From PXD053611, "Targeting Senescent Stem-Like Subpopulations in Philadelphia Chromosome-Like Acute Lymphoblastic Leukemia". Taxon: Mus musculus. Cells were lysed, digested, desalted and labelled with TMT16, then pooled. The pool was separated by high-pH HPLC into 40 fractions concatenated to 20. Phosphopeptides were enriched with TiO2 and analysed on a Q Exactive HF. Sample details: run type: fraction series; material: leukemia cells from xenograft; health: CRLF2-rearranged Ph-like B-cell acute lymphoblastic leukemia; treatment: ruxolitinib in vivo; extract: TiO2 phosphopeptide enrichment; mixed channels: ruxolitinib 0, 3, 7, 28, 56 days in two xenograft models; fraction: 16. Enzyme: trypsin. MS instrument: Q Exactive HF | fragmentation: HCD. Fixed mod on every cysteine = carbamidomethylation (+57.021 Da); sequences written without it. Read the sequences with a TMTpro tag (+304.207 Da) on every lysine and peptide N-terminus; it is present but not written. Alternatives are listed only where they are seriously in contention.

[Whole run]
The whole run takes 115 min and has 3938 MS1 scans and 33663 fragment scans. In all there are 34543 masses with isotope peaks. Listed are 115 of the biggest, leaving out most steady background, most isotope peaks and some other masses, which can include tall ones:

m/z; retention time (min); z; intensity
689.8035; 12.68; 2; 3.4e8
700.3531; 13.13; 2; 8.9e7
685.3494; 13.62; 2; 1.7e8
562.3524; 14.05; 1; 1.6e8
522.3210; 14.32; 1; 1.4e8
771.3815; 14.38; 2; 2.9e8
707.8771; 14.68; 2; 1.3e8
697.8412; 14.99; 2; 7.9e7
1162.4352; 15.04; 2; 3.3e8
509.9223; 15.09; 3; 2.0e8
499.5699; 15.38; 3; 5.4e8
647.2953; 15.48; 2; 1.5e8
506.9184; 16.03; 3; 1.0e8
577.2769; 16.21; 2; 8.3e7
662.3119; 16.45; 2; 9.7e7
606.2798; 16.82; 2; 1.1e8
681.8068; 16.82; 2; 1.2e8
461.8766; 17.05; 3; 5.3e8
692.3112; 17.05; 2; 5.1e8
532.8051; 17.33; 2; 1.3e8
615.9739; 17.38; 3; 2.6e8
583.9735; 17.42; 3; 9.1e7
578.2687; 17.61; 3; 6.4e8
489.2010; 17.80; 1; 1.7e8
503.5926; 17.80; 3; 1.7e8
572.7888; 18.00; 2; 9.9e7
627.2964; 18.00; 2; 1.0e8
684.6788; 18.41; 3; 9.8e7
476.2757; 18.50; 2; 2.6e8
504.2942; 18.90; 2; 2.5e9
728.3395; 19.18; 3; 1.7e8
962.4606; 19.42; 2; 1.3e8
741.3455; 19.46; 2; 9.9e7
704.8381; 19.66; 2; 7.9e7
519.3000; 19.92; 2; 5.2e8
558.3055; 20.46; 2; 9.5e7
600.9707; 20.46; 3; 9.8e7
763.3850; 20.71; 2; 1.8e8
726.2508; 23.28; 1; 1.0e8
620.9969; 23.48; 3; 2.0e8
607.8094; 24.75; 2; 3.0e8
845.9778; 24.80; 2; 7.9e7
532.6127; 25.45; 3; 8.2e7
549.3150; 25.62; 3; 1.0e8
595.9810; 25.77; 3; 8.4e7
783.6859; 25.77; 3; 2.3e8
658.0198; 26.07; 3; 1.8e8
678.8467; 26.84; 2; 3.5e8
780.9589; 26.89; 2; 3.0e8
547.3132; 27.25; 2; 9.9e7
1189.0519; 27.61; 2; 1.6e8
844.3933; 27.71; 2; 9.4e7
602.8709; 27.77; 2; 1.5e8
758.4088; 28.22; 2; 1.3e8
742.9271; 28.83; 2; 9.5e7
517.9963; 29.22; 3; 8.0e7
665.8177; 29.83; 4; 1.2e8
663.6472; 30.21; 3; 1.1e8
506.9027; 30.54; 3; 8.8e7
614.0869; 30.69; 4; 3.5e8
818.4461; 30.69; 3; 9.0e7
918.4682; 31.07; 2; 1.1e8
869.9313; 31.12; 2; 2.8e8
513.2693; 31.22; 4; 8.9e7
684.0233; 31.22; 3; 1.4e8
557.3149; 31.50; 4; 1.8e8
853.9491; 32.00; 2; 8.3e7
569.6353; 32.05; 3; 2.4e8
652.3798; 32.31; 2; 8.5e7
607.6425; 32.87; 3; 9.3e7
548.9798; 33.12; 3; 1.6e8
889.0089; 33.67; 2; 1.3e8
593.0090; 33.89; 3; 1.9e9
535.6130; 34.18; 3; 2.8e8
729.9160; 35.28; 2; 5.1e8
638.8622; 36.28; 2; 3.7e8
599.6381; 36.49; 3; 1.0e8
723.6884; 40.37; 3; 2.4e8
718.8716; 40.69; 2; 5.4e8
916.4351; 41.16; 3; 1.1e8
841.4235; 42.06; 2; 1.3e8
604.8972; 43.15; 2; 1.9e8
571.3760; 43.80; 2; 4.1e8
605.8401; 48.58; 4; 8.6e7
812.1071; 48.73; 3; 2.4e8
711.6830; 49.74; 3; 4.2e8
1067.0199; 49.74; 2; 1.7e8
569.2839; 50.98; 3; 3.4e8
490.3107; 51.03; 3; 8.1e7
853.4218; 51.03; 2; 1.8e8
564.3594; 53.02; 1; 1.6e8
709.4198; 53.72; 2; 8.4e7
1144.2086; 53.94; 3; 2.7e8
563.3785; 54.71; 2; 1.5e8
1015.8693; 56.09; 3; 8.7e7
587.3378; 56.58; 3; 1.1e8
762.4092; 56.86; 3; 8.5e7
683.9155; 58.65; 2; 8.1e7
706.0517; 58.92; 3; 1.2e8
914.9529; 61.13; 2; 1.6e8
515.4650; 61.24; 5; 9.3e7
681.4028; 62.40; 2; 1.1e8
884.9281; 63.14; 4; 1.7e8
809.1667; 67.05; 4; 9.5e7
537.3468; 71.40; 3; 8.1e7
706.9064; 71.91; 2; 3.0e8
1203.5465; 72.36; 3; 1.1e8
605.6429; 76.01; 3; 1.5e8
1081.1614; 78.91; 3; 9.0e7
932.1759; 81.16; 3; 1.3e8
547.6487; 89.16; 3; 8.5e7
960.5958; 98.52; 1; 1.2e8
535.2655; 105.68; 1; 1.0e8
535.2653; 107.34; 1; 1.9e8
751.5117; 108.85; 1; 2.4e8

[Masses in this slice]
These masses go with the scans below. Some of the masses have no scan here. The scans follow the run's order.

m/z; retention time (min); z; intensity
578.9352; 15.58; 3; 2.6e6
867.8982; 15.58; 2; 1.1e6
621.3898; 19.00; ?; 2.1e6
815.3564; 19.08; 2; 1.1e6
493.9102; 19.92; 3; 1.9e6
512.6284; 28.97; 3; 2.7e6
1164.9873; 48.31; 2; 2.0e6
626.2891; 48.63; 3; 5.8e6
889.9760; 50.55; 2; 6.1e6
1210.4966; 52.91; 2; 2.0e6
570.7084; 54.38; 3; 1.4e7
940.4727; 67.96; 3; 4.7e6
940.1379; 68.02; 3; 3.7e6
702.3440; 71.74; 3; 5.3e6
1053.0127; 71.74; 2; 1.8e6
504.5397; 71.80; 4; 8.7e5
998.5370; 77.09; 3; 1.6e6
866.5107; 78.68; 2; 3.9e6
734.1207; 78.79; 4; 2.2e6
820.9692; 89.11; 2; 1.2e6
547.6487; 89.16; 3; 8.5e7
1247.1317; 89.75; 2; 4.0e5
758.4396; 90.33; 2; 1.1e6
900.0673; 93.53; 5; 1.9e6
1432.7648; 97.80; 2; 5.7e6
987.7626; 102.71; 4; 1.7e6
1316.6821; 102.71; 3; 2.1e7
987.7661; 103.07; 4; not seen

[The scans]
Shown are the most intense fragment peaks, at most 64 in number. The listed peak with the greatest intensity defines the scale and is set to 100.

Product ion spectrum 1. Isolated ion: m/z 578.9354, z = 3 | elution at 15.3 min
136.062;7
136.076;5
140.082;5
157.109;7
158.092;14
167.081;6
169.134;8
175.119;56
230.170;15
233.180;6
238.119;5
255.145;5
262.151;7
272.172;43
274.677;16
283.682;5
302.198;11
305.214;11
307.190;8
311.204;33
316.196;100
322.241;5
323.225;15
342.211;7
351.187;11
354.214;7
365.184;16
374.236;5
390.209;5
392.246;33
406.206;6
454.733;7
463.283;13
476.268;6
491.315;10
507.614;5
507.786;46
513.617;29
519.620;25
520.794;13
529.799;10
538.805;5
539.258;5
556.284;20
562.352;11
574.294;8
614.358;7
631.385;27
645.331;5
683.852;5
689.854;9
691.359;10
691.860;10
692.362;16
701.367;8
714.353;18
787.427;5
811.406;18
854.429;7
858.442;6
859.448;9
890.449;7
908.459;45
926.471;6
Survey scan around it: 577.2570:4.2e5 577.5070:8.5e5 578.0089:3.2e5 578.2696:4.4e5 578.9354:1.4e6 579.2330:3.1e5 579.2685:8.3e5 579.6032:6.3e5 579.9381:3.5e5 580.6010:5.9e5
Shortlist:
1. SRT(+79.97)PPS(+79.97)APSQSR	0.95
Labelled peaks: [(175.119, "y1"), (262.151, "y2"), (390.209, "y3"), (574.294, "y5"), (645.331, "y6"), (392.246, "b1"), (274.677, "b2^2"), (365.184, "b3^2"), (157.109, "y1-H2O"), (158.092, "y1-NH3"), (556.284, "y5-H2O"), (714.353, "y7-H3PO4"), (811.406, "y8-H3PO4"), (406.206, "y8-H3PO4^2"), (908.459, "y9-H3PO4"), (454.733, "y9-H3PO4^2"), (631.385, "b3-H3PO4"), (316.196, "b3-H3PO4^2"), (701.367, "a3"), (305.214, "cleaved tag")]

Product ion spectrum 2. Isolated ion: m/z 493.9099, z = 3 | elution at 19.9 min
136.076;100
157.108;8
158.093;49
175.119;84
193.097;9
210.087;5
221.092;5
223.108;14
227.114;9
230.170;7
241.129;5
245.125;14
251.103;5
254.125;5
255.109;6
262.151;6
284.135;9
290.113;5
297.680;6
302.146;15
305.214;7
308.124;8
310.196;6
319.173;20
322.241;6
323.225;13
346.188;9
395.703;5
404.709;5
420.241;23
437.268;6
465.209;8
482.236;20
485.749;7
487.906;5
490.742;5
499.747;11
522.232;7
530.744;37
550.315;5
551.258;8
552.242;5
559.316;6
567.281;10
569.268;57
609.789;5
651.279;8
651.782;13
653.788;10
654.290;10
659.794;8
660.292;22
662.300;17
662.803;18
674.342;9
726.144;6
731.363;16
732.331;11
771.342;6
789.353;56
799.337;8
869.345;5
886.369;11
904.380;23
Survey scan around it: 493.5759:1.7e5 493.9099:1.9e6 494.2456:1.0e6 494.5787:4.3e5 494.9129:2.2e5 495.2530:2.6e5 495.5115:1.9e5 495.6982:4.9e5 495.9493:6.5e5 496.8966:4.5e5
Shortlist:
1. DRDGYSYGSR	0.99
Labelled peaks: [(175.119, "y1"), (262.151, "y2"), (319.173, "y3"), (482.236, "y4"), (569.268, "y5"), (732.331, "y6"), (789.353, "y7"), (904.380, "y8"), (530.744, "y9^2"), (420.241, "b1"), (346.188, "b3^2"), (499.747, "b6^2"), (609.789, "b8^2"), (157.108, "y1-H2O"), (158.093, "y1-NH3"), (245.125, "y2-NH3"), (302.146, "y3-NH3"), (465.209, "y4-NH3"), (551.258, "y5-H2O"), (552.242, "y5-NH3"), (771.342, "y7-H2O"), (886.369, "y8-H2O"), (522.232, "y9-NH3^2"), (559.316, "b2-NH3"), (674.342, "b3-NH3"), (731.363, "b4-NH3"), (490.742, "b6-H2O^2"), (487.906, "prec-H2O^3"), (193.097, "internal GY-CO"), (221.092, "internal GY"), (223.108, "internal YS-CO"), (251.103, "internal YS"), (290.113, "internal GYS-H2O"), (308.124, "internal GYS"), (136.076, "imm. Y"), (305.214, "cleaved tag")]

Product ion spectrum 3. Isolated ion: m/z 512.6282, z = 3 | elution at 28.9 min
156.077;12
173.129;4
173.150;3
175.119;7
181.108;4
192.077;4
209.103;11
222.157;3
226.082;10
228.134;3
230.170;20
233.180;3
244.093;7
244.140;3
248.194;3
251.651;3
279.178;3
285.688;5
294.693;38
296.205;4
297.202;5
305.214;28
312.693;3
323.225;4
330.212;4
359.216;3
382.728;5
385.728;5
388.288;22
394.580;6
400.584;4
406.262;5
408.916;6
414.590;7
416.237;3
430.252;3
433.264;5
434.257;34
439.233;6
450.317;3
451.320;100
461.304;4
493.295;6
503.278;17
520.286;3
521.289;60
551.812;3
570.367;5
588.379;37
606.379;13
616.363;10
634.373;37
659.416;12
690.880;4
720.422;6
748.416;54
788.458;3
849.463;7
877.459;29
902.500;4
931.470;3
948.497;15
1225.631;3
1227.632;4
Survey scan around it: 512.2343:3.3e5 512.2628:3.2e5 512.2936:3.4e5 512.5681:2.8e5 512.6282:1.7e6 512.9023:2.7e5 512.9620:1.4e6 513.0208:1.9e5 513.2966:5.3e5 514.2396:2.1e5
Shortlist:
1. ESLNEAHK	0.99
Labelled peaks: [(451.320, "y1"), (588.379, "y2"), (294.693, "y2^2"), (659.416, "y3"), (330.212, "y3^2"), (788.458, "y4"), (902.500, "y5"), (551.812, "y7^2"), (434.257, "b1"), (521.289, "b2"), (634.373, "b3"), (748.416, "b4"), (877.459, "b5"), (948.497, "b6"), (570.367, "y2-H2O"), (385.728, "y4-H2O^2"), (503.278, "b2-H2O"), (616.363, "b3-H2O"), (931.470, "b6-NH3"), (406.262, "a1"), (493.295, "a2"), (606.379, "a3"), (720.422, "a4"), (849.463, "a5"), (181.108, "internal AH-CO"), (209.103, "internal AH"), (226.082, "internal NE-H2O"), (228.134, "internal LN"), (244.093, "internal NE"), (305.214, "cleaved tag")]

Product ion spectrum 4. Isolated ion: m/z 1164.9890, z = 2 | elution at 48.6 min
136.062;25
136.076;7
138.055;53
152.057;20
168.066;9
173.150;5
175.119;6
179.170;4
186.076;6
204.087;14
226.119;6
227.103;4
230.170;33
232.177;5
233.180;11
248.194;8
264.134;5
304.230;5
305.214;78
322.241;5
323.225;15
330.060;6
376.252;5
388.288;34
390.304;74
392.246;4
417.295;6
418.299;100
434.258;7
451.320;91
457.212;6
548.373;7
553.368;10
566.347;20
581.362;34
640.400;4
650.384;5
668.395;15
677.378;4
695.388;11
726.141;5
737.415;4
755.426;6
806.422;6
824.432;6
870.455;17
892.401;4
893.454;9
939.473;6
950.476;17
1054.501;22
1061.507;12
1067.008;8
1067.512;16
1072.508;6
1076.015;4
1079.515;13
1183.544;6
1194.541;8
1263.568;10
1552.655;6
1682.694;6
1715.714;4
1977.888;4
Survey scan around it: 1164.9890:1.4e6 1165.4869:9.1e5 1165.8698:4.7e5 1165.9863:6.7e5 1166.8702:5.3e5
Shortlist:
1. IYSSDS(+79.97)DEGS(+79.97)EEDK	0.99
Labelled peaks: [(451.320, "y1"), (566.347, "y2"), (695.388, "y3"), (824.432, "y4"), (418.299, "b1"), (581.362, "b2"), (668.395, "b3"), (755.426, "b4"), (870.455, "b5"), (677.378, "y3-H2O"), (806.422, "y4-H2O"), (893.454, "y5-H3PO4"), (950.476, "y6-H3PO4"), (1079.515, "y7-H3PO4"), (1194.541, "y8-H3PO4"), (650.384, "b3-H2O"), (737.415, "b4-H2O"), (939.473, "b6-H3PO4"), (1054.501, "b7-H3PO4"), (1183.544, "b8-H3PO4"), (390.304, "a1"), (553.368, "a2"), (640.400, "a3"), (136.076, "imm. Y"), (305.214, "cleaved tag")]

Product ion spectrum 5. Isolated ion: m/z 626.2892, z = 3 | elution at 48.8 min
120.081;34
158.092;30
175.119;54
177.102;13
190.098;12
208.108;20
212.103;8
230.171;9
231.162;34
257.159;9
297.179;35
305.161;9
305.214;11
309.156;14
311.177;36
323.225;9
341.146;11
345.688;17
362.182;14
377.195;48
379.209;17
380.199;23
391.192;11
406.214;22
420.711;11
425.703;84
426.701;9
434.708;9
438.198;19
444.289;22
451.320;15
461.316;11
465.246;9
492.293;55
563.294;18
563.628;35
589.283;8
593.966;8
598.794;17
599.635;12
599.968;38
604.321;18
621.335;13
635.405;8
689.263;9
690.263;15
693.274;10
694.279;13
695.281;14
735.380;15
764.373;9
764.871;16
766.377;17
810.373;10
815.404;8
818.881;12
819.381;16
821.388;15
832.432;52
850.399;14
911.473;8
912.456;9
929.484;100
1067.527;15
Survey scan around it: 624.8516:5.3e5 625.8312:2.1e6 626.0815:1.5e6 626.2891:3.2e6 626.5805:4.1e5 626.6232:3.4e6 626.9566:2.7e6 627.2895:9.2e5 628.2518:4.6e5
Shortlist:
1. RCCS(+79.97)PPNELGFR	0.99
Labelled peaks: [(175.119, "y1"), (379.209, "y3"), (492.293, "y4"), (735.380, "y6"), (832.432, "y7"), (929.484, "y8"), (465.246, "y8^2"), (461.316, "b1"), (231.162, "b1^2"), (311.177, "b2^2"), (391.192, "b3^2"), (158.092, "y1-NH3"), (305.161, "y2-NH3"), (362.182, "y3-NH3"), (815.404, "y7-NH3"), (911.473, "y8-H2O"), (912.456, "y8-NH3"), (604.321, "b2-NH3"), (850.399, "b4-H3PO4"), (425.703, "b4-H3PO4^2"), (212.103, "internal PN"), (309.156, "internal PPN"), (341.146, "internal PNE"), (438.198, "internal PPNE"), (120.081, "imm. F"), (305.214, "cleaved tag")]

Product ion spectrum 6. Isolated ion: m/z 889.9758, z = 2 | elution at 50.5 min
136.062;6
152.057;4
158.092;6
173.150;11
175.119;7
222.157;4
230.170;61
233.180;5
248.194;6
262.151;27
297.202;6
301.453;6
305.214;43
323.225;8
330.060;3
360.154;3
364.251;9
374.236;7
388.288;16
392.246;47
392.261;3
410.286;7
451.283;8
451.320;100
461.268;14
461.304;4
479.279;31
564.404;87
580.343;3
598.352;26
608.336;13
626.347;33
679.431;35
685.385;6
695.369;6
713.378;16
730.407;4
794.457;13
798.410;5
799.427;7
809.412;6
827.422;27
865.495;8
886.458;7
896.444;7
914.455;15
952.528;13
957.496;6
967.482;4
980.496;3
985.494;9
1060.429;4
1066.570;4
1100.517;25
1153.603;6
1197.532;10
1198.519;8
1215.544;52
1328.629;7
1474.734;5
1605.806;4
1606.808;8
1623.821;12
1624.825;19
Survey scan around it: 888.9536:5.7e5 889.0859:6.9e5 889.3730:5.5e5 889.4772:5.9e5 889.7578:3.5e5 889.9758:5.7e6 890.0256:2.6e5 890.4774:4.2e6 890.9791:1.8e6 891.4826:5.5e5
Shortlist:
1. SSFSNSADDIK	0.99
Labelled peaks: [(451.320, "y1"), (564.404, "y2"), (679.431, "y3"), (794.457, "y4"), (865.495, "y5"), (952.528, "y6"), (1066.570, "y7"), (1153.603, "y8"), (392.246, "b1"), (479.279, "b2"), (626.347, "b3"), (713.378, "b4"), (827.422, "b5"), (914.455, "b6"), (985.494, "b7"), (1100.517, "b8"), (1215.544, "b9"), (1328.629, "b10"), (461.268, "b2-H2O"), (608.336, "b3-H2O"), (695.369, "b4-H2O"), (809.412, "b5-H2O"), (896.444, "b6-H2O"), (967.482, "b7-H2O"), (1197.532, "b9-H2O"), (1198.519, "b9-NH3"), (364.251, "a1"), (451.283, "a2"), (598.352, "a3"), (685.385, "a4"), (799.427, "a5"), (886.458, "a6"), (957.496, "a7"), (360.154, "internal SNSA"), (305.214, "cleaved tag")]

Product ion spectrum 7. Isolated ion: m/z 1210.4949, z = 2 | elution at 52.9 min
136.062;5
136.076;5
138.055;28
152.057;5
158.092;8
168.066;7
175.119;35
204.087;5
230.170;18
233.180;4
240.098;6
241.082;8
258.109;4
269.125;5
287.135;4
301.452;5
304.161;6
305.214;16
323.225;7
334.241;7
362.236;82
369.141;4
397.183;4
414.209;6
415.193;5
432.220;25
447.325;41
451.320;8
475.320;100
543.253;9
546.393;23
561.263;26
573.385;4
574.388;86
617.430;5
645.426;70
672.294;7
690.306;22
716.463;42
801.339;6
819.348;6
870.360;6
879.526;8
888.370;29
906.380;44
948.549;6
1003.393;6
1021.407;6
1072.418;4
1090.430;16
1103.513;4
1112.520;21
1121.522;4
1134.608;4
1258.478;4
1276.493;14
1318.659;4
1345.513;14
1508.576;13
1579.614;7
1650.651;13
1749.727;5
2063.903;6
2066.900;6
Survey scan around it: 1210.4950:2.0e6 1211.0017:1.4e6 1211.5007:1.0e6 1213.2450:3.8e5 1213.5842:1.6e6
Shortlist:
1. GLVAAYS(+79.97)GES(+79.97)DSEEEQER	0.95
Labelled peaks: [(175.119, "y1"), (304.161, "y2"), (432.220, "y3"), (561.263, "y4"), (690.306, "y5"), (819.348, "y6"), (906.380, "y7"), (1021.407, "y8"), (362.236, "b1"), (475.320, "b2"), (574.388, "b3"), (645.426, "b4"), (716.463, "b5"), (879.526, "b6"), (158.092, "y1-NH3"), (287.135, "y2-NH3"), (414.209, "y3-H2O"), (415.193, "y3-NH3"), (543.253, "y4-H2O"), (672.294, "y5-H2O"), (801.339, "y6-H2O"), (888.370, "y7-H2O"), (1003.393, "y8-H2O"), (1090.430, "y9-H3PO4"), (1276.493, "y11-H3PO4"), (948.549, "b7-H3PO4"), (1134.608, "b9-H3PO4"), (334.241, "a1"), (447.325, "a2"), (546.393, "a3"), (617.430, "a4"), (240.098, "internal EQ-H2O"), (258.109, "internal EQ"), (136.076, "imm. Y"), (305.214, "cleaved tag")]

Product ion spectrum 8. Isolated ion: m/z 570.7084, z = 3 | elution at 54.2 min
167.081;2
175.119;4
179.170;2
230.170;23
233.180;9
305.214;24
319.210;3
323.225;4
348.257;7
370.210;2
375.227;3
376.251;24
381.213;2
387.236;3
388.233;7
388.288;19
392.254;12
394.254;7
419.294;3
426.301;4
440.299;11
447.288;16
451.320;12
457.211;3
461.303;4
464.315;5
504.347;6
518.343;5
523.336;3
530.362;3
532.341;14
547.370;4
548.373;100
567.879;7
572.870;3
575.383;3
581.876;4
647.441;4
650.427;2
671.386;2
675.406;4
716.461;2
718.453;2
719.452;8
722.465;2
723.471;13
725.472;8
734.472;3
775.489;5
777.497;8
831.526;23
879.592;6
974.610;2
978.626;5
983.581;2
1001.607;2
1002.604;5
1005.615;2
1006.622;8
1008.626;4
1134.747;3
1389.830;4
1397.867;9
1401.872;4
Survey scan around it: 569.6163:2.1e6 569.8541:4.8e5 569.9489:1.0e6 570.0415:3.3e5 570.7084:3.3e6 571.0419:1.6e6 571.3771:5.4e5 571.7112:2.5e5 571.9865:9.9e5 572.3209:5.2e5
Shortlist:
1. AAKPSVPK	0.99
Labelled peaks: [(451.320, "y1"), (548.373, "y2"), (647.441, "y3"), (734.472, "y4"), (831.526, "y5"), (376.251, "b1"), (447.288, "b2"), (879.592, "b3"), (440.299, "b3^2"), (532.341, "b5^2"), (581.876, "b6^2"), (530.362, "y2-H2O"), (716.461, "y4-H2O"), (523.336, "b5-H2O^2"), (572.870, "b6-H2O^2"), (348.257, "a1"), (419.294, "a2"), (381.213, "internal PSVP"), (504.347, "internal AK"), (305.214, "cleaved tag")]

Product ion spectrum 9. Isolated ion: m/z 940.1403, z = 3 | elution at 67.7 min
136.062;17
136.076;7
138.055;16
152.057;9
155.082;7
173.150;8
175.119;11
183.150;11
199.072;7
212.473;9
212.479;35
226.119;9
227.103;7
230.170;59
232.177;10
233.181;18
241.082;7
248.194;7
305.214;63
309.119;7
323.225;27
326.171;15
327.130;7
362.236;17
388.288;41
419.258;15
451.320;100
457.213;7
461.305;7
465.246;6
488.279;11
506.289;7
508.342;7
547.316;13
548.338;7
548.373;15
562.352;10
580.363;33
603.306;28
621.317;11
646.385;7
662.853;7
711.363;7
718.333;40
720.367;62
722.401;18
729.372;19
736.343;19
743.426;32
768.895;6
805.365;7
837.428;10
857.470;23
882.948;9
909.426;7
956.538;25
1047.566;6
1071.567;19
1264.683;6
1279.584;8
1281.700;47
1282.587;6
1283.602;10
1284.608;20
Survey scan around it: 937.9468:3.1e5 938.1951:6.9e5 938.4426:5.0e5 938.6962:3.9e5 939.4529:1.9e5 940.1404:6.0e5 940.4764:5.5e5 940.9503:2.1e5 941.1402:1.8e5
Shortlist:
1. GGSDDS(+79.97)SKDPIDVNYEK	0.75
2. GGSDDSS(+79.97)KDPIDVNYEK	0.25
Labelled peaks, taking the likeliest candidate: [(451.320, "y1"), (580.363, "y2"), (743.426, "y3"), (857.470, "y4"), (956.538, "y5"), (1071.567, "y6"), (1281.700, "y8"), (362.236, "b1"), (419.258, "b2"), (506.289, "b3"), (621.317, "b4"), (736.343, "b5"), (562.352, "y2-H2O"), (1264.683, "y8-NH3"), (488.279, "b3-H2O"), (603.306, "b4-H2O"), (718.333, "b5-H2O"), (805.365, "b6-H3PO4"), (662.853, "b8-H3PO4^2"), (720.367, "b9-H3PO4^2"), (768.895, "b10-H3PO4^2"), (882.948, "b12-H3PO4^2"), (326.171, "internal DPI"), (548.338, "internal KD"), (136.076, "imm. Y"), (305.214, "cleaved tag")]

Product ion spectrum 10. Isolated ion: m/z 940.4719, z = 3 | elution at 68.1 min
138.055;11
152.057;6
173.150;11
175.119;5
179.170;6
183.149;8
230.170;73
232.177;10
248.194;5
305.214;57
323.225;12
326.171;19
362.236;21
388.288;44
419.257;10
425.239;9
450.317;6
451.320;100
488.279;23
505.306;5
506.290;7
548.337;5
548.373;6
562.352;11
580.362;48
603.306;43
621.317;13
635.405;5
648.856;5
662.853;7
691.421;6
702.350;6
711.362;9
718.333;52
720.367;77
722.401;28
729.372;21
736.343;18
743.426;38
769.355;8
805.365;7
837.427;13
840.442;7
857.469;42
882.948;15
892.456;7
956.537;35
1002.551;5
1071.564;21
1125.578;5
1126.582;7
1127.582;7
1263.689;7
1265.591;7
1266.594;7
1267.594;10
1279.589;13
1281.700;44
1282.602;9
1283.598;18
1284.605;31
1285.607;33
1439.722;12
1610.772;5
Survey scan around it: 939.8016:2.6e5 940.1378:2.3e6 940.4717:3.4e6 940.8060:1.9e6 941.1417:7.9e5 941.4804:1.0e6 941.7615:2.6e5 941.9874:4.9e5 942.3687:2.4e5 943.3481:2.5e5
Shortlist:
1. GGSDDS(+79.97)SKDPIDVNYEK selected as M+1	0.75
2. GGSDDSS(+79.97)KDPIDVNYEK selected as M+1	0.25
Labelled peaks, taking the likeliest candidate: [(451.320, "y1"), (580.362, "y2"), (743.426, "y3"), (857.469, "y4"), (956.537, "y5"), (1071.564, "y6"), (1281.700, "y8"), (362.236, "b1"), (419.257, "b2"), (506.290, "b3"), (621.317, "b4"), (736.343, "b5"), (769.355, "b9^2"), (562.352, "y2-H2O"), (840.442, "y4-NH3"), (1263.689, "y8-H2O"), (488.279, "b3-H2O"), (603.306, "b4-H2O"), (718.333, "b5-H2O"), (805.365, "b6-H3PO4"), (662.853, "b8-H3PO4^2"), (1439.722, "b9-H3PO4"), (720.367, "b9-H3PO4^2"), (882.948, "b12-H3PO4^2"), (326.171, "internal DPI"), (425.239, "internal PIDV"), (548.337, "internal KD"), (702.350, "internal PIDVNY"), (305.214, "cleaved tag")]

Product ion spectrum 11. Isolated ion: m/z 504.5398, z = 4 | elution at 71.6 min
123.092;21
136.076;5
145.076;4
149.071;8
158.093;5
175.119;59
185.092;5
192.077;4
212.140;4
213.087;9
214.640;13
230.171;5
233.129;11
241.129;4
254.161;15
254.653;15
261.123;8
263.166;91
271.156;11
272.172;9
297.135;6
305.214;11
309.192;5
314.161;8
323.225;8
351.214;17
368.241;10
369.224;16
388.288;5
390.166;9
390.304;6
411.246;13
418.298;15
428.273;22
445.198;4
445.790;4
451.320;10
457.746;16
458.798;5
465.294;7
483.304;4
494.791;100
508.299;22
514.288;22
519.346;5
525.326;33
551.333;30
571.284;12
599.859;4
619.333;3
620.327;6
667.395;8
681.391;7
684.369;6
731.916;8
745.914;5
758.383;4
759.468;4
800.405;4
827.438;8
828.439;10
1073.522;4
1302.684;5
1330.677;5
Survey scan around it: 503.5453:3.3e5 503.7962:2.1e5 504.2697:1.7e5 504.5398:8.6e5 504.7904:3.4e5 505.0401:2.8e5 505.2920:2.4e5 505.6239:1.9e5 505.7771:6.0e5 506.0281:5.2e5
Shortlist:
1. ITTRPDLPYEPPRR	0.99
Labelled peaks: [(175.119, "y1"), (428.273, "y3"), (214.640, "y3^2"), (525.326, "y4"), (263.166, "y4^2"), (457.746, "y7^2"), (514.288, "y8^2"), (620.327, "y10^2"), (418.298, "b1"), (519.346, "b2"), (494.791, "b6^2"), (551.333, "b7^2"), (599.859, "b8^2"), (681.391, "b9^2"), (745.914, "b10^2"), (158.093, "y1-NH3"), (411.246, "y3-NH3"), (508.299, "y4-NH3"), (254.653, "y4-NH3^2"), (800.405, "y6-NH3"), (759.468, "b4-NH3"), (390.304, "a1"), (185.092, "internal PD-CO"), (213.087, "internal PD"), (233.129, "internal PY-CO"), (254.161, "internal RP"), (261.123, "internal PY"), (351.214, "internal PPR"), (390.166, "internal PYE"), (136.076, "imm. Y"), (305.214, "cleaved tag")]

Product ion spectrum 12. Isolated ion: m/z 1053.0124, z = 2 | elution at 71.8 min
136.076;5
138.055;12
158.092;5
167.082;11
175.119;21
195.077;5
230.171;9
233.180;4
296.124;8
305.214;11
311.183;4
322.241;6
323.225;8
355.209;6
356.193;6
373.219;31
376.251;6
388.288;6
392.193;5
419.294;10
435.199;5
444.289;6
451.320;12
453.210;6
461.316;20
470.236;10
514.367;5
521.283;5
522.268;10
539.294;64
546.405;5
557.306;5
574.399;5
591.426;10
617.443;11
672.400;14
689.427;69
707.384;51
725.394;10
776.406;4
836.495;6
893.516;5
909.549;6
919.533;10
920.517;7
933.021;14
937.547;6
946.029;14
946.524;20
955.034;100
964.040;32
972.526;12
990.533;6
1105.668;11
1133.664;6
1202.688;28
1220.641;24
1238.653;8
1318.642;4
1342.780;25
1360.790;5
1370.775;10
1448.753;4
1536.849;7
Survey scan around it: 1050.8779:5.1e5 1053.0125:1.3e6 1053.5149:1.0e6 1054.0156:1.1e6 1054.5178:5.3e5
Shortlist:
1. RIDFTPVS(+79.97)PAPS(+79.97)PTR	0.99
Labelled peaks: [(175.119, "y1"), (373.219, "y3"), (461.316, "b1"), (574.399, "b2"), (689.427, "b3"), (836.495, "b4"), (937.547, "b5"), (1133.664, "b7"), (158.092, "y1-NH3"), (355.209, "y3-H2O"), (356.193, "y3-NH3"), (539.294, "y5-H3PO4"), (707.384, "y7-H3PO4"), (672.400, "b3-NH3"), (919.533, "b5-H2O"), (920.517, "b5-NH3"), (1202.688, "b8-H3PO4"), (1370.775, "b10-H3PO4"), (546.405, "a2"), (909.549, "a5"), (1105.668, "a7"), (305.214, "cleaved tag")]

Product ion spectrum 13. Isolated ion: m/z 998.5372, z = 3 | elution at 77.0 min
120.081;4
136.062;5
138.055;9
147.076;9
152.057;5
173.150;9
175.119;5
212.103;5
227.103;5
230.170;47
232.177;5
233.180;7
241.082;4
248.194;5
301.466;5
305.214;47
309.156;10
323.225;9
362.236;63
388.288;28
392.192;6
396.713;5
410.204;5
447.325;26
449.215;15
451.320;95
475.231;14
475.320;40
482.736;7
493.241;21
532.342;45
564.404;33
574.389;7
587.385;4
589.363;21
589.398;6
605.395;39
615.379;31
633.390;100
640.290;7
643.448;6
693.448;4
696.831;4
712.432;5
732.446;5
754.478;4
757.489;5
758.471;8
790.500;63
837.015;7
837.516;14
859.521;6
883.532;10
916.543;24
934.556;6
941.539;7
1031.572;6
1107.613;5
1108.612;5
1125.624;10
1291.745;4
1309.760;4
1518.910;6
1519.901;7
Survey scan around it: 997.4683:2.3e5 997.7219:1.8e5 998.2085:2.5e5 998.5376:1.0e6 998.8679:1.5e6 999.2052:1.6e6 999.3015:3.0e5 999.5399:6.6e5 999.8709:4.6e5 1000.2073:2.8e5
Shortlist:
1. GIGTPPNTT(+79.97)PIKNGS(+79.97)PEIK	0.70
2. GIGTPPNT(+79.97)TPIKNGS(+79.97)PEIK	0.25
Labelled peaks, taking the likeliest candidate: [(451.320, "y1"), (564.404, "y2"), (693.448, "y3"), (790.500, "y4"), (362.236, "b1"), (475.320, "b2"), (532.342, "b3"), (633.390, "b4"), (941.539, "b7"), (859.521, "y5-H3PO4"), (916.543, "y6-H3PO4"), (837.015, "y10-H3PO4^2"), (615.379, "b4-H2O"), (712.432, "b5-H2O"), (1125.624, "b9-H3PO4"), (447.325, "a2"), (605.395, "a4"), (212.103, "internal PN"), (227.103, "internal PE"), (309.156, "internal PPN"), (410.204, "internal TPPN"), (643.448, "internal PIK"), (757.489, "internal PIKN"), (305.214, "cleaved tag"), (837.516, "y10-H3PO4^2 iso1")]

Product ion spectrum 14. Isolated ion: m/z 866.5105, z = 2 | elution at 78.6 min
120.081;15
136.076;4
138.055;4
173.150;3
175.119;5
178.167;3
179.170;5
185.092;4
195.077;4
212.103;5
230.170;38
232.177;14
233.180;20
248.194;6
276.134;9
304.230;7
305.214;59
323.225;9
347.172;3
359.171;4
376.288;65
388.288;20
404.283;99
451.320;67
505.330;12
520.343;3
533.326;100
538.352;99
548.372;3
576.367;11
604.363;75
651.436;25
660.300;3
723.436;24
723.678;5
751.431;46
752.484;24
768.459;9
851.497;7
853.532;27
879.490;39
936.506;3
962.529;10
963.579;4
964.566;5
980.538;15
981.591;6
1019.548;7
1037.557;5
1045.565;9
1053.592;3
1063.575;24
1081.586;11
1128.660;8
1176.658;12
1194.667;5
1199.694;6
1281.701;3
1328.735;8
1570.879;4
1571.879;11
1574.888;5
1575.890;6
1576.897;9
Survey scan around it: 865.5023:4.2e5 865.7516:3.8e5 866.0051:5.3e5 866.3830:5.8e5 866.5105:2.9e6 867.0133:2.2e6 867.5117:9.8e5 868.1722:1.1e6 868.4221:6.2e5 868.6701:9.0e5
Shortlist:
1. VEAFQTTISK	0.99
Labelled peaks: [(451.320, "y1"), (538.352, "y2"), (651.436, "y3"), (752.484, "y4"), (853.532, "y5"), (981.591, "y6"), (1128.660, "y7"), (1199.694, "y8"), (1328.735, "y9"), (404.283, "b1"), (533.326, "b2"), (604.363, "b3"), (751.431, "b4"), (879.490, "b5"), (980.538, "b6"), (1081.586, "b7"), (1194.667, "b8"), (1281.701, "b9"), (520.343, "y2-H2O"), (963.579, "y6-H2O"), (964.566, "y6-NH3"), (962.529, "b6-H2O"), (1063.575, "b7-H2O"), (1176.658, "b8-H2O"), (376.288, "a1"), (505.330, "a2"), (576.367, "a3"), (723.436, "a4"), (851.497, "a5"), (1053.592, "a7"), (276.134, "internal FQ"), (347.172, "internal AFQ"), (120.081, "imm. F"), (305.214, "cleaved tag")]

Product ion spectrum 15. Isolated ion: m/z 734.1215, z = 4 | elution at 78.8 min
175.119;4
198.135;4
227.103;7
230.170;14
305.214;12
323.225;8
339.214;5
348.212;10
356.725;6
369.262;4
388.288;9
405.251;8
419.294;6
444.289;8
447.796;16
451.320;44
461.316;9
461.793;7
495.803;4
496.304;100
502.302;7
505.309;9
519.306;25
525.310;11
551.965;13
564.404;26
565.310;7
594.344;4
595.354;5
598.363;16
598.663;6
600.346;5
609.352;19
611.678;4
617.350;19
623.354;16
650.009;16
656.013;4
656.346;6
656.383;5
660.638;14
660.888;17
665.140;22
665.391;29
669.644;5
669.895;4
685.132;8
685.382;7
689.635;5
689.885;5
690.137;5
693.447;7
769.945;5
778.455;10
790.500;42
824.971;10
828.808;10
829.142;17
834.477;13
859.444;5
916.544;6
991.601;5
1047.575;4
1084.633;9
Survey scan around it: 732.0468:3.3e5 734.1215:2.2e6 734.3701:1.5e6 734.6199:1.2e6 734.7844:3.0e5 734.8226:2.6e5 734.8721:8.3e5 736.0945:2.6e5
Shortlist:
1. RPGPPLS(+79.97)PEIRS(+79.97)PAGS(+79.97)PELK	0.98
Labelled peaks: [(451.320, "y1"), (564.404, "y2"), (693.447, "y3"), (790.500, "y4"), (461.316, "b1"), (356.725, "b4^2"), (405.251, "b5^2"), (461.793, "b6^2"), (916.544, "y6-H3PO4"), (1084.633, "y8-H3PO4"), (598.363, "b3-NH3"), (348.212, "b4-NH3^2"), (991.601, "b7-H3PO4"), (496.304, "b7-H3PO4^2"), (609.352, "b9-H3PO4^2"), (227.103, "internal PE"), (305.214, "cleaved tag")]

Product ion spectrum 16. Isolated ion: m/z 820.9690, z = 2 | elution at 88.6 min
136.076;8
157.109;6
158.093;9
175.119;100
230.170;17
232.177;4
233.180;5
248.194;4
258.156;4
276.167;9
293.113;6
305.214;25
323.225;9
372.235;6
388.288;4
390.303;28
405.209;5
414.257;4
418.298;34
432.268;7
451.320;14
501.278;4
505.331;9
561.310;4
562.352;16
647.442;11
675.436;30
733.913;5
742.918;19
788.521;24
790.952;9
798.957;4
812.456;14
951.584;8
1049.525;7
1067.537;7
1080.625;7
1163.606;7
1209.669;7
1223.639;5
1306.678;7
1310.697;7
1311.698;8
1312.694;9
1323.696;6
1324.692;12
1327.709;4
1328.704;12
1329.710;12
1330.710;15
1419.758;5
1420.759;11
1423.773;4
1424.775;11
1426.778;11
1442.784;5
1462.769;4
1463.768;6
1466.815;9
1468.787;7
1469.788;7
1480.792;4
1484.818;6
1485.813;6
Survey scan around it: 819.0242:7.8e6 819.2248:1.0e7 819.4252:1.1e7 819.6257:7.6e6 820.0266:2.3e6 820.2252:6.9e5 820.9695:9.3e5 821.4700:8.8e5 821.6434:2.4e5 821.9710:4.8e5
Shortlist:
1. ISGLIYEETRGV	0.90
Labelled peaks: [(1223.639, "y11"), (418.298, "b1"), (505.331, "b2"), (562.352, "b3"), (675.436, "b4"), (788.521, "b5"), (951.584, "b6"), (1080.625, "b7"), (1209.669, "b8"), (1466.815, "b10"), (733.913, "b10^2"), (390.303, "a1"), (647.442, "a4"), (812.456, "prec-NH3^2"), (136.076, "imm. Y"), (305.214, "cleaved tag")]

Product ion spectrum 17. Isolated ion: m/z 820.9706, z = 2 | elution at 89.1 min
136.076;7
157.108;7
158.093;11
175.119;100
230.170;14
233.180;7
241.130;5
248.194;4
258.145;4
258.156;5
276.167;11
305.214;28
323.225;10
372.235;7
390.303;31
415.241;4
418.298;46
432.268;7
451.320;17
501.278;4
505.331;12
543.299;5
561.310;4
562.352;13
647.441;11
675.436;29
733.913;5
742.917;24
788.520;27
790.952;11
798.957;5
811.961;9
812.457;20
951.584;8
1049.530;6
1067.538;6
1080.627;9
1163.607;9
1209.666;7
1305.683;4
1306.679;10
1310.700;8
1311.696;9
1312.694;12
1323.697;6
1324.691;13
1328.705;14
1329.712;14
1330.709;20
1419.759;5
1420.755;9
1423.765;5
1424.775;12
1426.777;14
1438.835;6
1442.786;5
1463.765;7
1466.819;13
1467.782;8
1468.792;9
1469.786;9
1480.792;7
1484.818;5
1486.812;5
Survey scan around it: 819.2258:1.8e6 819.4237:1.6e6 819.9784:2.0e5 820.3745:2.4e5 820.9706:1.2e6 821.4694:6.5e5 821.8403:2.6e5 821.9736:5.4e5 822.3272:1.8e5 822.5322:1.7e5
Same precursor as scan 16. Recurring here: scan 16's b3, b4, b5, b6, b7, b8, b10 and b10^2.
Shortlist:
1. ISGLIYEETRGV	0.90
Labelled peaks: [(418.298, "b1"), (505.331, "b2"), (562.352, "b3"), (675.436, "b4"), (788.520, "b5"), (951.584, "b6"), (1080.627, "b7"), (1209.666, "b8"), (1466.819, "b10"), (733.913, "b10^2"), (390.303, "a1"), (647.441, "a4"), (811.961, "prec-H2O^2"), (812.457, "prec-NH3^2"), (258.145, "internal SGL"), (136.076, "imm. Y"), (305.214, "cleaved tag")]

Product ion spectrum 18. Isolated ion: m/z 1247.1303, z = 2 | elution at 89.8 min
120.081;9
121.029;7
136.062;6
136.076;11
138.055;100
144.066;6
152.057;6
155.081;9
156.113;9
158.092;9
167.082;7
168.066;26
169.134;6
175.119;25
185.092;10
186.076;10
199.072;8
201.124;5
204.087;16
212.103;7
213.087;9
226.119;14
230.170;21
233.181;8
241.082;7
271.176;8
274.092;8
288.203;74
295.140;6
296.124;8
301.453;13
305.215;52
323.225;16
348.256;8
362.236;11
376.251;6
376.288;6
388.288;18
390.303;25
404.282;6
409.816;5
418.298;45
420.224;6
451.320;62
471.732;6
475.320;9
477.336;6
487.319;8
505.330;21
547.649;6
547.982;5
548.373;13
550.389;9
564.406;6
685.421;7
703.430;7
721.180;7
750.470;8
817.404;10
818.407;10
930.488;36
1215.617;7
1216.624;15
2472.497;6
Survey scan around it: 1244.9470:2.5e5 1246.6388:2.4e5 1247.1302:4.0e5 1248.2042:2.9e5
Shortlist:
1. LSPTPSM(+15.99)QDGLDLPSETDLR selected as M+1	0.85
2. LSPTP(+15.99)SMQDGLDLPSETDLR selected as M+1	0.05
Labelled peaks, taking the likeliest candidate: [(175.119, "y1"), (288.203, "y2"), (817.404, "y7"), (930.488, "y8"), (1215.617, "y11"), (418.298, "b1"), (505.330, "b2"), (703.430, "b4"), (158.092, "y1-NH3"), (271.176, "y2-NH3"), (487.319, "b2-H2O"), (685.421, "b4-H2O"), (390.303, "a1"), (477.336, "a2"), (305.215, "cleaved tag"), (818.407, "y7 iso1"), (1216.624, "y11 iso1")]

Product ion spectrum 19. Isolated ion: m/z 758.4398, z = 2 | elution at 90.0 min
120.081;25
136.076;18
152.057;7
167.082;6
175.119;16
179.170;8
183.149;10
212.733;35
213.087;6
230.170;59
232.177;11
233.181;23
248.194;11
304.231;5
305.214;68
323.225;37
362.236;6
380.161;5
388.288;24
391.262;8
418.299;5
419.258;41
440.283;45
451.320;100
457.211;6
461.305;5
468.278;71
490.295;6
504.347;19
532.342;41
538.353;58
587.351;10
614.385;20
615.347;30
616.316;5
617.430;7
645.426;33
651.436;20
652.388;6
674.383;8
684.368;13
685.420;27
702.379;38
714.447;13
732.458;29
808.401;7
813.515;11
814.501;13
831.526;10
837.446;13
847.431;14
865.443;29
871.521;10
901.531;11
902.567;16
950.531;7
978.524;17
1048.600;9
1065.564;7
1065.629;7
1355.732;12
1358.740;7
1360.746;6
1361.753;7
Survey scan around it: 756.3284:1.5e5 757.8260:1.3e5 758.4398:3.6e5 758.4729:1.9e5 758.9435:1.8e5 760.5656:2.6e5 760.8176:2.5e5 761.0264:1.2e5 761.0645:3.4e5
Shortlist:
1. YFSYLSK	0.99
Labelled peaks: [(451.320, "y1"), (538.353, "y2"), (651.436, "y3"), (814.501, "y4"), (901.531, "y5"), (1048.600, "y6"), (468.278, "b1"), (615.347, "b2"), (702.379, "b3"), (865.443, "b4"), (978.524, "b5"), (1065.564, "b6"), (684.368, "b3-H2O"), (847.431, "b4-H2O"), (440.283, "a1"), (587.351, "a2"), (674.383, "a3"), (837.446, "a4"), (950.531, "a5"), (120.081, "imm. F"), (136.076, "imm. Y"), (305.214, "cleaved tag")]

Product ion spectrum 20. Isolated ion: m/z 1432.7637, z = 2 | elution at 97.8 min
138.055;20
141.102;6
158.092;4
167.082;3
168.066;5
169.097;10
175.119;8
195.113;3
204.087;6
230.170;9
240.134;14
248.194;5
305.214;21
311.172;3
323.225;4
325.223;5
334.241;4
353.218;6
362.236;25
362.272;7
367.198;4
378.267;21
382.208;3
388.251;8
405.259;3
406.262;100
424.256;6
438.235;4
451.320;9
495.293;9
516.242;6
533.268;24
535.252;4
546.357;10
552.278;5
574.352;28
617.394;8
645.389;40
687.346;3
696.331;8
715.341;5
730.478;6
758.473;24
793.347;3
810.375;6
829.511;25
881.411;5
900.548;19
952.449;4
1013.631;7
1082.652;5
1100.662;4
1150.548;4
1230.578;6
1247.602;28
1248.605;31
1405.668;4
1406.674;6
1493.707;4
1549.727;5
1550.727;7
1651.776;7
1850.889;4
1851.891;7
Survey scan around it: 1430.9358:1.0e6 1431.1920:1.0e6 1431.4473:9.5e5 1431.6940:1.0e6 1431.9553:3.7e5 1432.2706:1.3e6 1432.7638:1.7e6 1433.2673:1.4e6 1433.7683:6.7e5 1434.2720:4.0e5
Shortlist:
1. TPAALAALSLTGSGTPPTAANYPSSSR selected as M+1	0.99
Labelled peaks: [(175.119, "y1"), (533.268, "y5"), (696.331, "y6"), (810.375, "y7"), (881.411, "y8"), (952.449, "y9"), (1150.548, "y11"), (1247.602, "y12"), (1405.668, "y14"), (1549.727, "y16"), (1850.889, "y19"), (406.262, "b1"), (574.352, "b3"), (645.389, "b4"), (758.473, "b5"), (829.511, "b6"), (900.548, "b7"), (1013.631, "b8"), (1100.662, "b9"), (158.092, "y1-NH3"), (516.242, "y5-NH3"), (793.347, "y7-NH3"), (1230.578, "y12-NH3"), (1082.652, "b9-H2O"), (378.267, "a1"), (546.357, "a3"), (617.394, "a4"), (730.478, "a5"), (141.102, "internal PA-CO"), (169.097, "internal PA"), (195.113, "internal PP"), (240.134, "internal PAA"), (353.218, "internal PAAL"), (367.198, "internal PPTA"), (424.256, "internal PAALA"), (438.235, "internal PPTAA"), (495.293, "internal PAALAA"), (552.278, "internal PPTAAN"), (305.214, "cleaved tag"), (1248.605, "y12 iso1"), (1406.674, "y14 iso1"), (1550.727, "y16 iso1"), (1851.891, "y19 iso1")]

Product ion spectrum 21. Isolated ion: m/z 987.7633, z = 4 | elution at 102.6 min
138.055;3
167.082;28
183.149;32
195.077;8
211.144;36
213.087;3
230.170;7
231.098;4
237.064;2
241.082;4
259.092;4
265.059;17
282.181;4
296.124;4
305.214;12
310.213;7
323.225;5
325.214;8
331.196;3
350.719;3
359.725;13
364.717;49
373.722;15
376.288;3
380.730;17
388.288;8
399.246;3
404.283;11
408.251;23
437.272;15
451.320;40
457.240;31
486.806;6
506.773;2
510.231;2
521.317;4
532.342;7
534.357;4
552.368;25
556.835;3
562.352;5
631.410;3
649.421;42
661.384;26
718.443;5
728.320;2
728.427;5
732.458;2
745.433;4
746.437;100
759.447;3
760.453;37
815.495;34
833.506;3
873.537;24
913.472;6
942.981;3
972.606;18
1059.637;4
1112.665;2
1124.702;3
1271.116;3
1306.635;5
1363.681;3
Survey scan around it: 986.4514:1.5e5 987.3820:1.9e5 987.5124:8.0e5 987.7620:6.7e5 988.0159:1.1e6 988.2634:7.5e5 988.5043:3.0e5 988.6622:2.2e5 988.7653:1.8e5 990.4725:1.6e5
Shortlist:
1. VQEVLVSAEEETEHPGNSATEALPLVPS(+79.97)PTK selected as M+1	0.99
Labelled peaks: [(451.320, "y1"), (552.368, "y2"), (649.421, "y3"), (325.214, "y3^2"), (913.472, "y5"), (457.240, "y5^2"), (506.773, "y6^2"), (404.283, "b1"), (532.342, "b2"), (661.384, "b3"), (760.453, "b4"), (873.537, "b5"), (972.606, "b6"), (1059.637, "b7"), (942.981, "b14^2"), (1271.116, "b21^2"), (1306.635, "b22^2"), (534.357, "y2-H2O"), (631.410, "y3-H2O"), (718.443, "y4-H3PO4"), (359.725, "y4-H3PO4^2"), (815.495, "y5-H3PO4"), (408.251, "y5-H3PO4^2"), (1124.702, "y8-H3PO4"), (1112.665, "b8-H2O"), (376.288, "a1"), (732.458, "a4"), (183.149, "internal LP-CO"), (211.144, "internal LP"), (213.087, "internal ET-H2O"), (231.098, "internal ET"), (237.064, "internal PS(+79.97)-CO"), (241.082, "internal EE-H2O"), (259.092, "internal EE"), (265.059, "internal PS(+79.97)"), (282.181, "internal ALP"), (310.213, "internal PLV"), (305.214, "cleaved tag")]

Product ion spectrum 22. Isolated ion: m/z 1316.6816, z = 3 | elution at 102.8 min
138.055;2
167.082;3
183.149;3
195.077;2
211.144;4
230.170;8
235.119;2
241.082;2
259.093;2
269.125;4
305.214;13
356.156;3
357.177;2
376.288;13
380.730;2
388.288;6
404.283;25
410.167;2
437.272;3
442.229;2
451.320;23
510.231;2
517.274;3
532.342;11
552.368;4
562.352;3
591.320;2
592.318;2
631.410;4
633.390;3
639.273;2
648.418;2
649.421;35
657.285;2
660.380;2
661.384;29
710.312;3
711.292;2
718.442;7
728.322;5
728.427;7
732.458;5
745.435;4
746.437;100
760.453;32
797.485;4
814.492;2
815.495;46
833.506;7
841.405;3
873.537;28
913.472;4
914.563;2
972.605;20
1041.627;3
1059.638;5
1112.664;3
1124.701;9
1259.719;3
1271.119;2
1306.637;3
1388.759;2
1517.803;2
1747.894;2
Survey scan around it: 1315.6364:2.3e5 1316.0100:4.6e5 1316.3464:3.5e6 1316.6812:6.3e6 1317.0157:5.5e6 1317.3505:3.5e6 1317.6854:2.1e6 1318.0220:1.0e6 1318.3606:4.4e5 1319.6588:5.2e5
Shortlist:
1. VQEVLVSAEEETEHPGNSATEALPLVPS(+79.97)PTK selected as M+1	0.99
Labelled peaks: [(451.320, "y1"), (552.368, "y2"), (649.421, "y3"), (913.472, "y5"), (404.283, "b1"), (532.342, "b2"), (661.384, "b3"), (760.453, "b4"), (873.537, "b5"), (972.605, "b6"), (1059.638, "b7"), (1259.719, "b9"), (1388.759, "b10"), (1517.803, "b11"), (1747.894, "b13"), (1271.119, "b21^2"), (1306.637, "b22^2"), (631.410, "y3-H2O"), (718.442, "y4-H3PO4"), (815.495, "y5-H3PO4"), (914.563, "y6-H3PO4"), (1124.701, "y8-H3PO4"), (1041.627, "b7-H2O"), (1112.664, "b8-H2O"), (376.288, "a1"), (633.390, "a3"), (732.458, "a4"), (183.149, "internal LP-CO"), (211.144, "internal LP"), (235.119, "internal HP"), (241.082, "internal EE-H2O"), (259.093, "internal EE"), (269.125, "internal PGN"), (356.156, "internal PGNS"), (357.177, "internal QEV"), (305.214, "cleaved tag")]

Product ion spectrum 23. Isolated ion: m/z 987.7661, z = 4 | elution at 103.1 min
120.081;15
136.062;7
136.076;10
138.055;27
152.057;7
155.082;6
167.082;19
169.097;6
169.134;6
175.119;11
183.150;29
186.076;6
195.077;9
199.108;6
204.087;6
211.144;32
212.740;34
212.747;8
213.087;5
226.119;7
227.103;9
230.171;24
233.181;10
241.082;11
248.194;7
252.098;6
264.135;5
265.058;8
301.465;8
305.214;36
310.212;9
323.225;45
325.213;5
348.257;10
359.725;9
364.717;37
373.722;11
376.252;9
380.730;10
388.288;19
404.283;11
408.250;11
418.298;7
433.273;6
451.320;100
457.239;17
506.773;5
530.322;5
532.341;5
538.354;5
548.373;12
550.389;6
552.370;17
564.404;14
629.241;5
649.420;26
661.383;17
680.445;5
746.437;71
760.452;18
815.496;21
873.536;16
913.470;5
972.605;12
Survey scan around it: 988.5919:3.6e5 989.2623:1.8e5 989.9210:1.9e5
Shortlist:
1. VQEVLVSAEEETEHPGNSATEALPLVPS(+79.97)PTK selected as M+1	0.85
2. other	0.15
Labelled peaks: [(451.320, "y1"), (552.370, "y2"), (649.420, "y3"), (325.213, "y3^2"), (913.470, "y5"), (457.239, "y5^2"), (506.773, "y6^2"), (404.283, "b1"), (532.341, "b2"), (661.383, "b3"), (760.452, "b4"), (873.536, "b5"), (972.605, "b6"), (359.725, "y4-H3PO4^2"), (815.496, "y5-H3PO4"), (408.250, "y5-H3PO4^2"), (310.212, "internal PLV"), (305.214, "cleaved tag")]

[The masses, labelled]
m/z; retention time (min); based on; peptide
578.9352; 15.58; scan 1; SRT(+79.97)PPS(+79.97)APSQSR
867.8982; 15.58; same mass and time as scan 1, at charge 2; SRT(+79.97)PPS(+79.97)APSQSR
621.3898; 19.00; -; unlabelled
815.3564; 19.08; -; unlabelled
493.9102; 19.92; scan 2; DRDGYSYGSR
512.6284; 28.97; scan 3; ESLNEAHK
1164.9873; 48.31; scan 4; IYSSDS(+79.97)DEGS(+79.97)EEDK
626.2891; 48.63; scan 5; RCCS(+79.97)PPNELGFR
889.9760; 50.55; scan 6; SSFSNSADDIK
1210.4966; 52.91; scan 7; GLVAAYS(+79.97)GES(+79.97)DSEEEQER
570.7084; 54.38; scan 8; AAKPSVPK
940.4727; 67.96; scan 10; GGSDDS(+79.97)SKDPIDVNYEK selected as M+1 (site uncertain)
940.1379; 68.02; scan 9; GGSDDS(+79.97)SKDPIDVNYEK (site uncertain)
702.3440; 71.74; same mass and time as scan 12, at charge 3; RIDFTPVS(+79.97)PAPS(+79.97)PTR
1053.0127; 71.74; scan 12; RIDFTPVS(+79.97)PAPS(+79.97)PTR
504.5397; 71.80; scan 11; ITTRPDLPYEPPRR
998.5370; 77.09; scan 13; GIGTPPNTT(+79.97)PIKNGS(+79.97)PEIK (site uncertain)
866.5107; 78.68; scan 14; VEAFQTTISK
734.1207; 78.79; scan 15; RPGPPLS(+79.97)PEIRS(+79.97)PAGS(+79.97)PELK
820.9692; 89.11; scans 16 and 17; ISGLIYEETRGV
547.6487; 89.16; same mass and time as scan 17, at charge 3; ISGLIYEETRGV
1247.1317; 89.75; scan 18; LSPTPSM(+15.99)QDGLDLPSETDLR selected as M+1 (site uncertain)
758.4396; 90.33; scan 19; YFSYLSK
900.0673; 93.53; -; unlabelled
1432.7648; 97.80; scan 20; TPAALAALSLTGSGTPPTAANYPSSSR selected as M+1
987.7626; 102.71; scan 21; VQEVLVSAEEETEHPGNSATEALPLVPS(+79.97)PTK selected as M+1
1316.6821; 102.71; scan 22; VQEVLVSAEEETEHPGNSATEALPLVPS(+79.97)PTK selected as M+1
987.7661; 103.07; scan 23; VQEVLVSAEEETEHPGNSATEALPLVPS(+79.97)PTK selected as M+1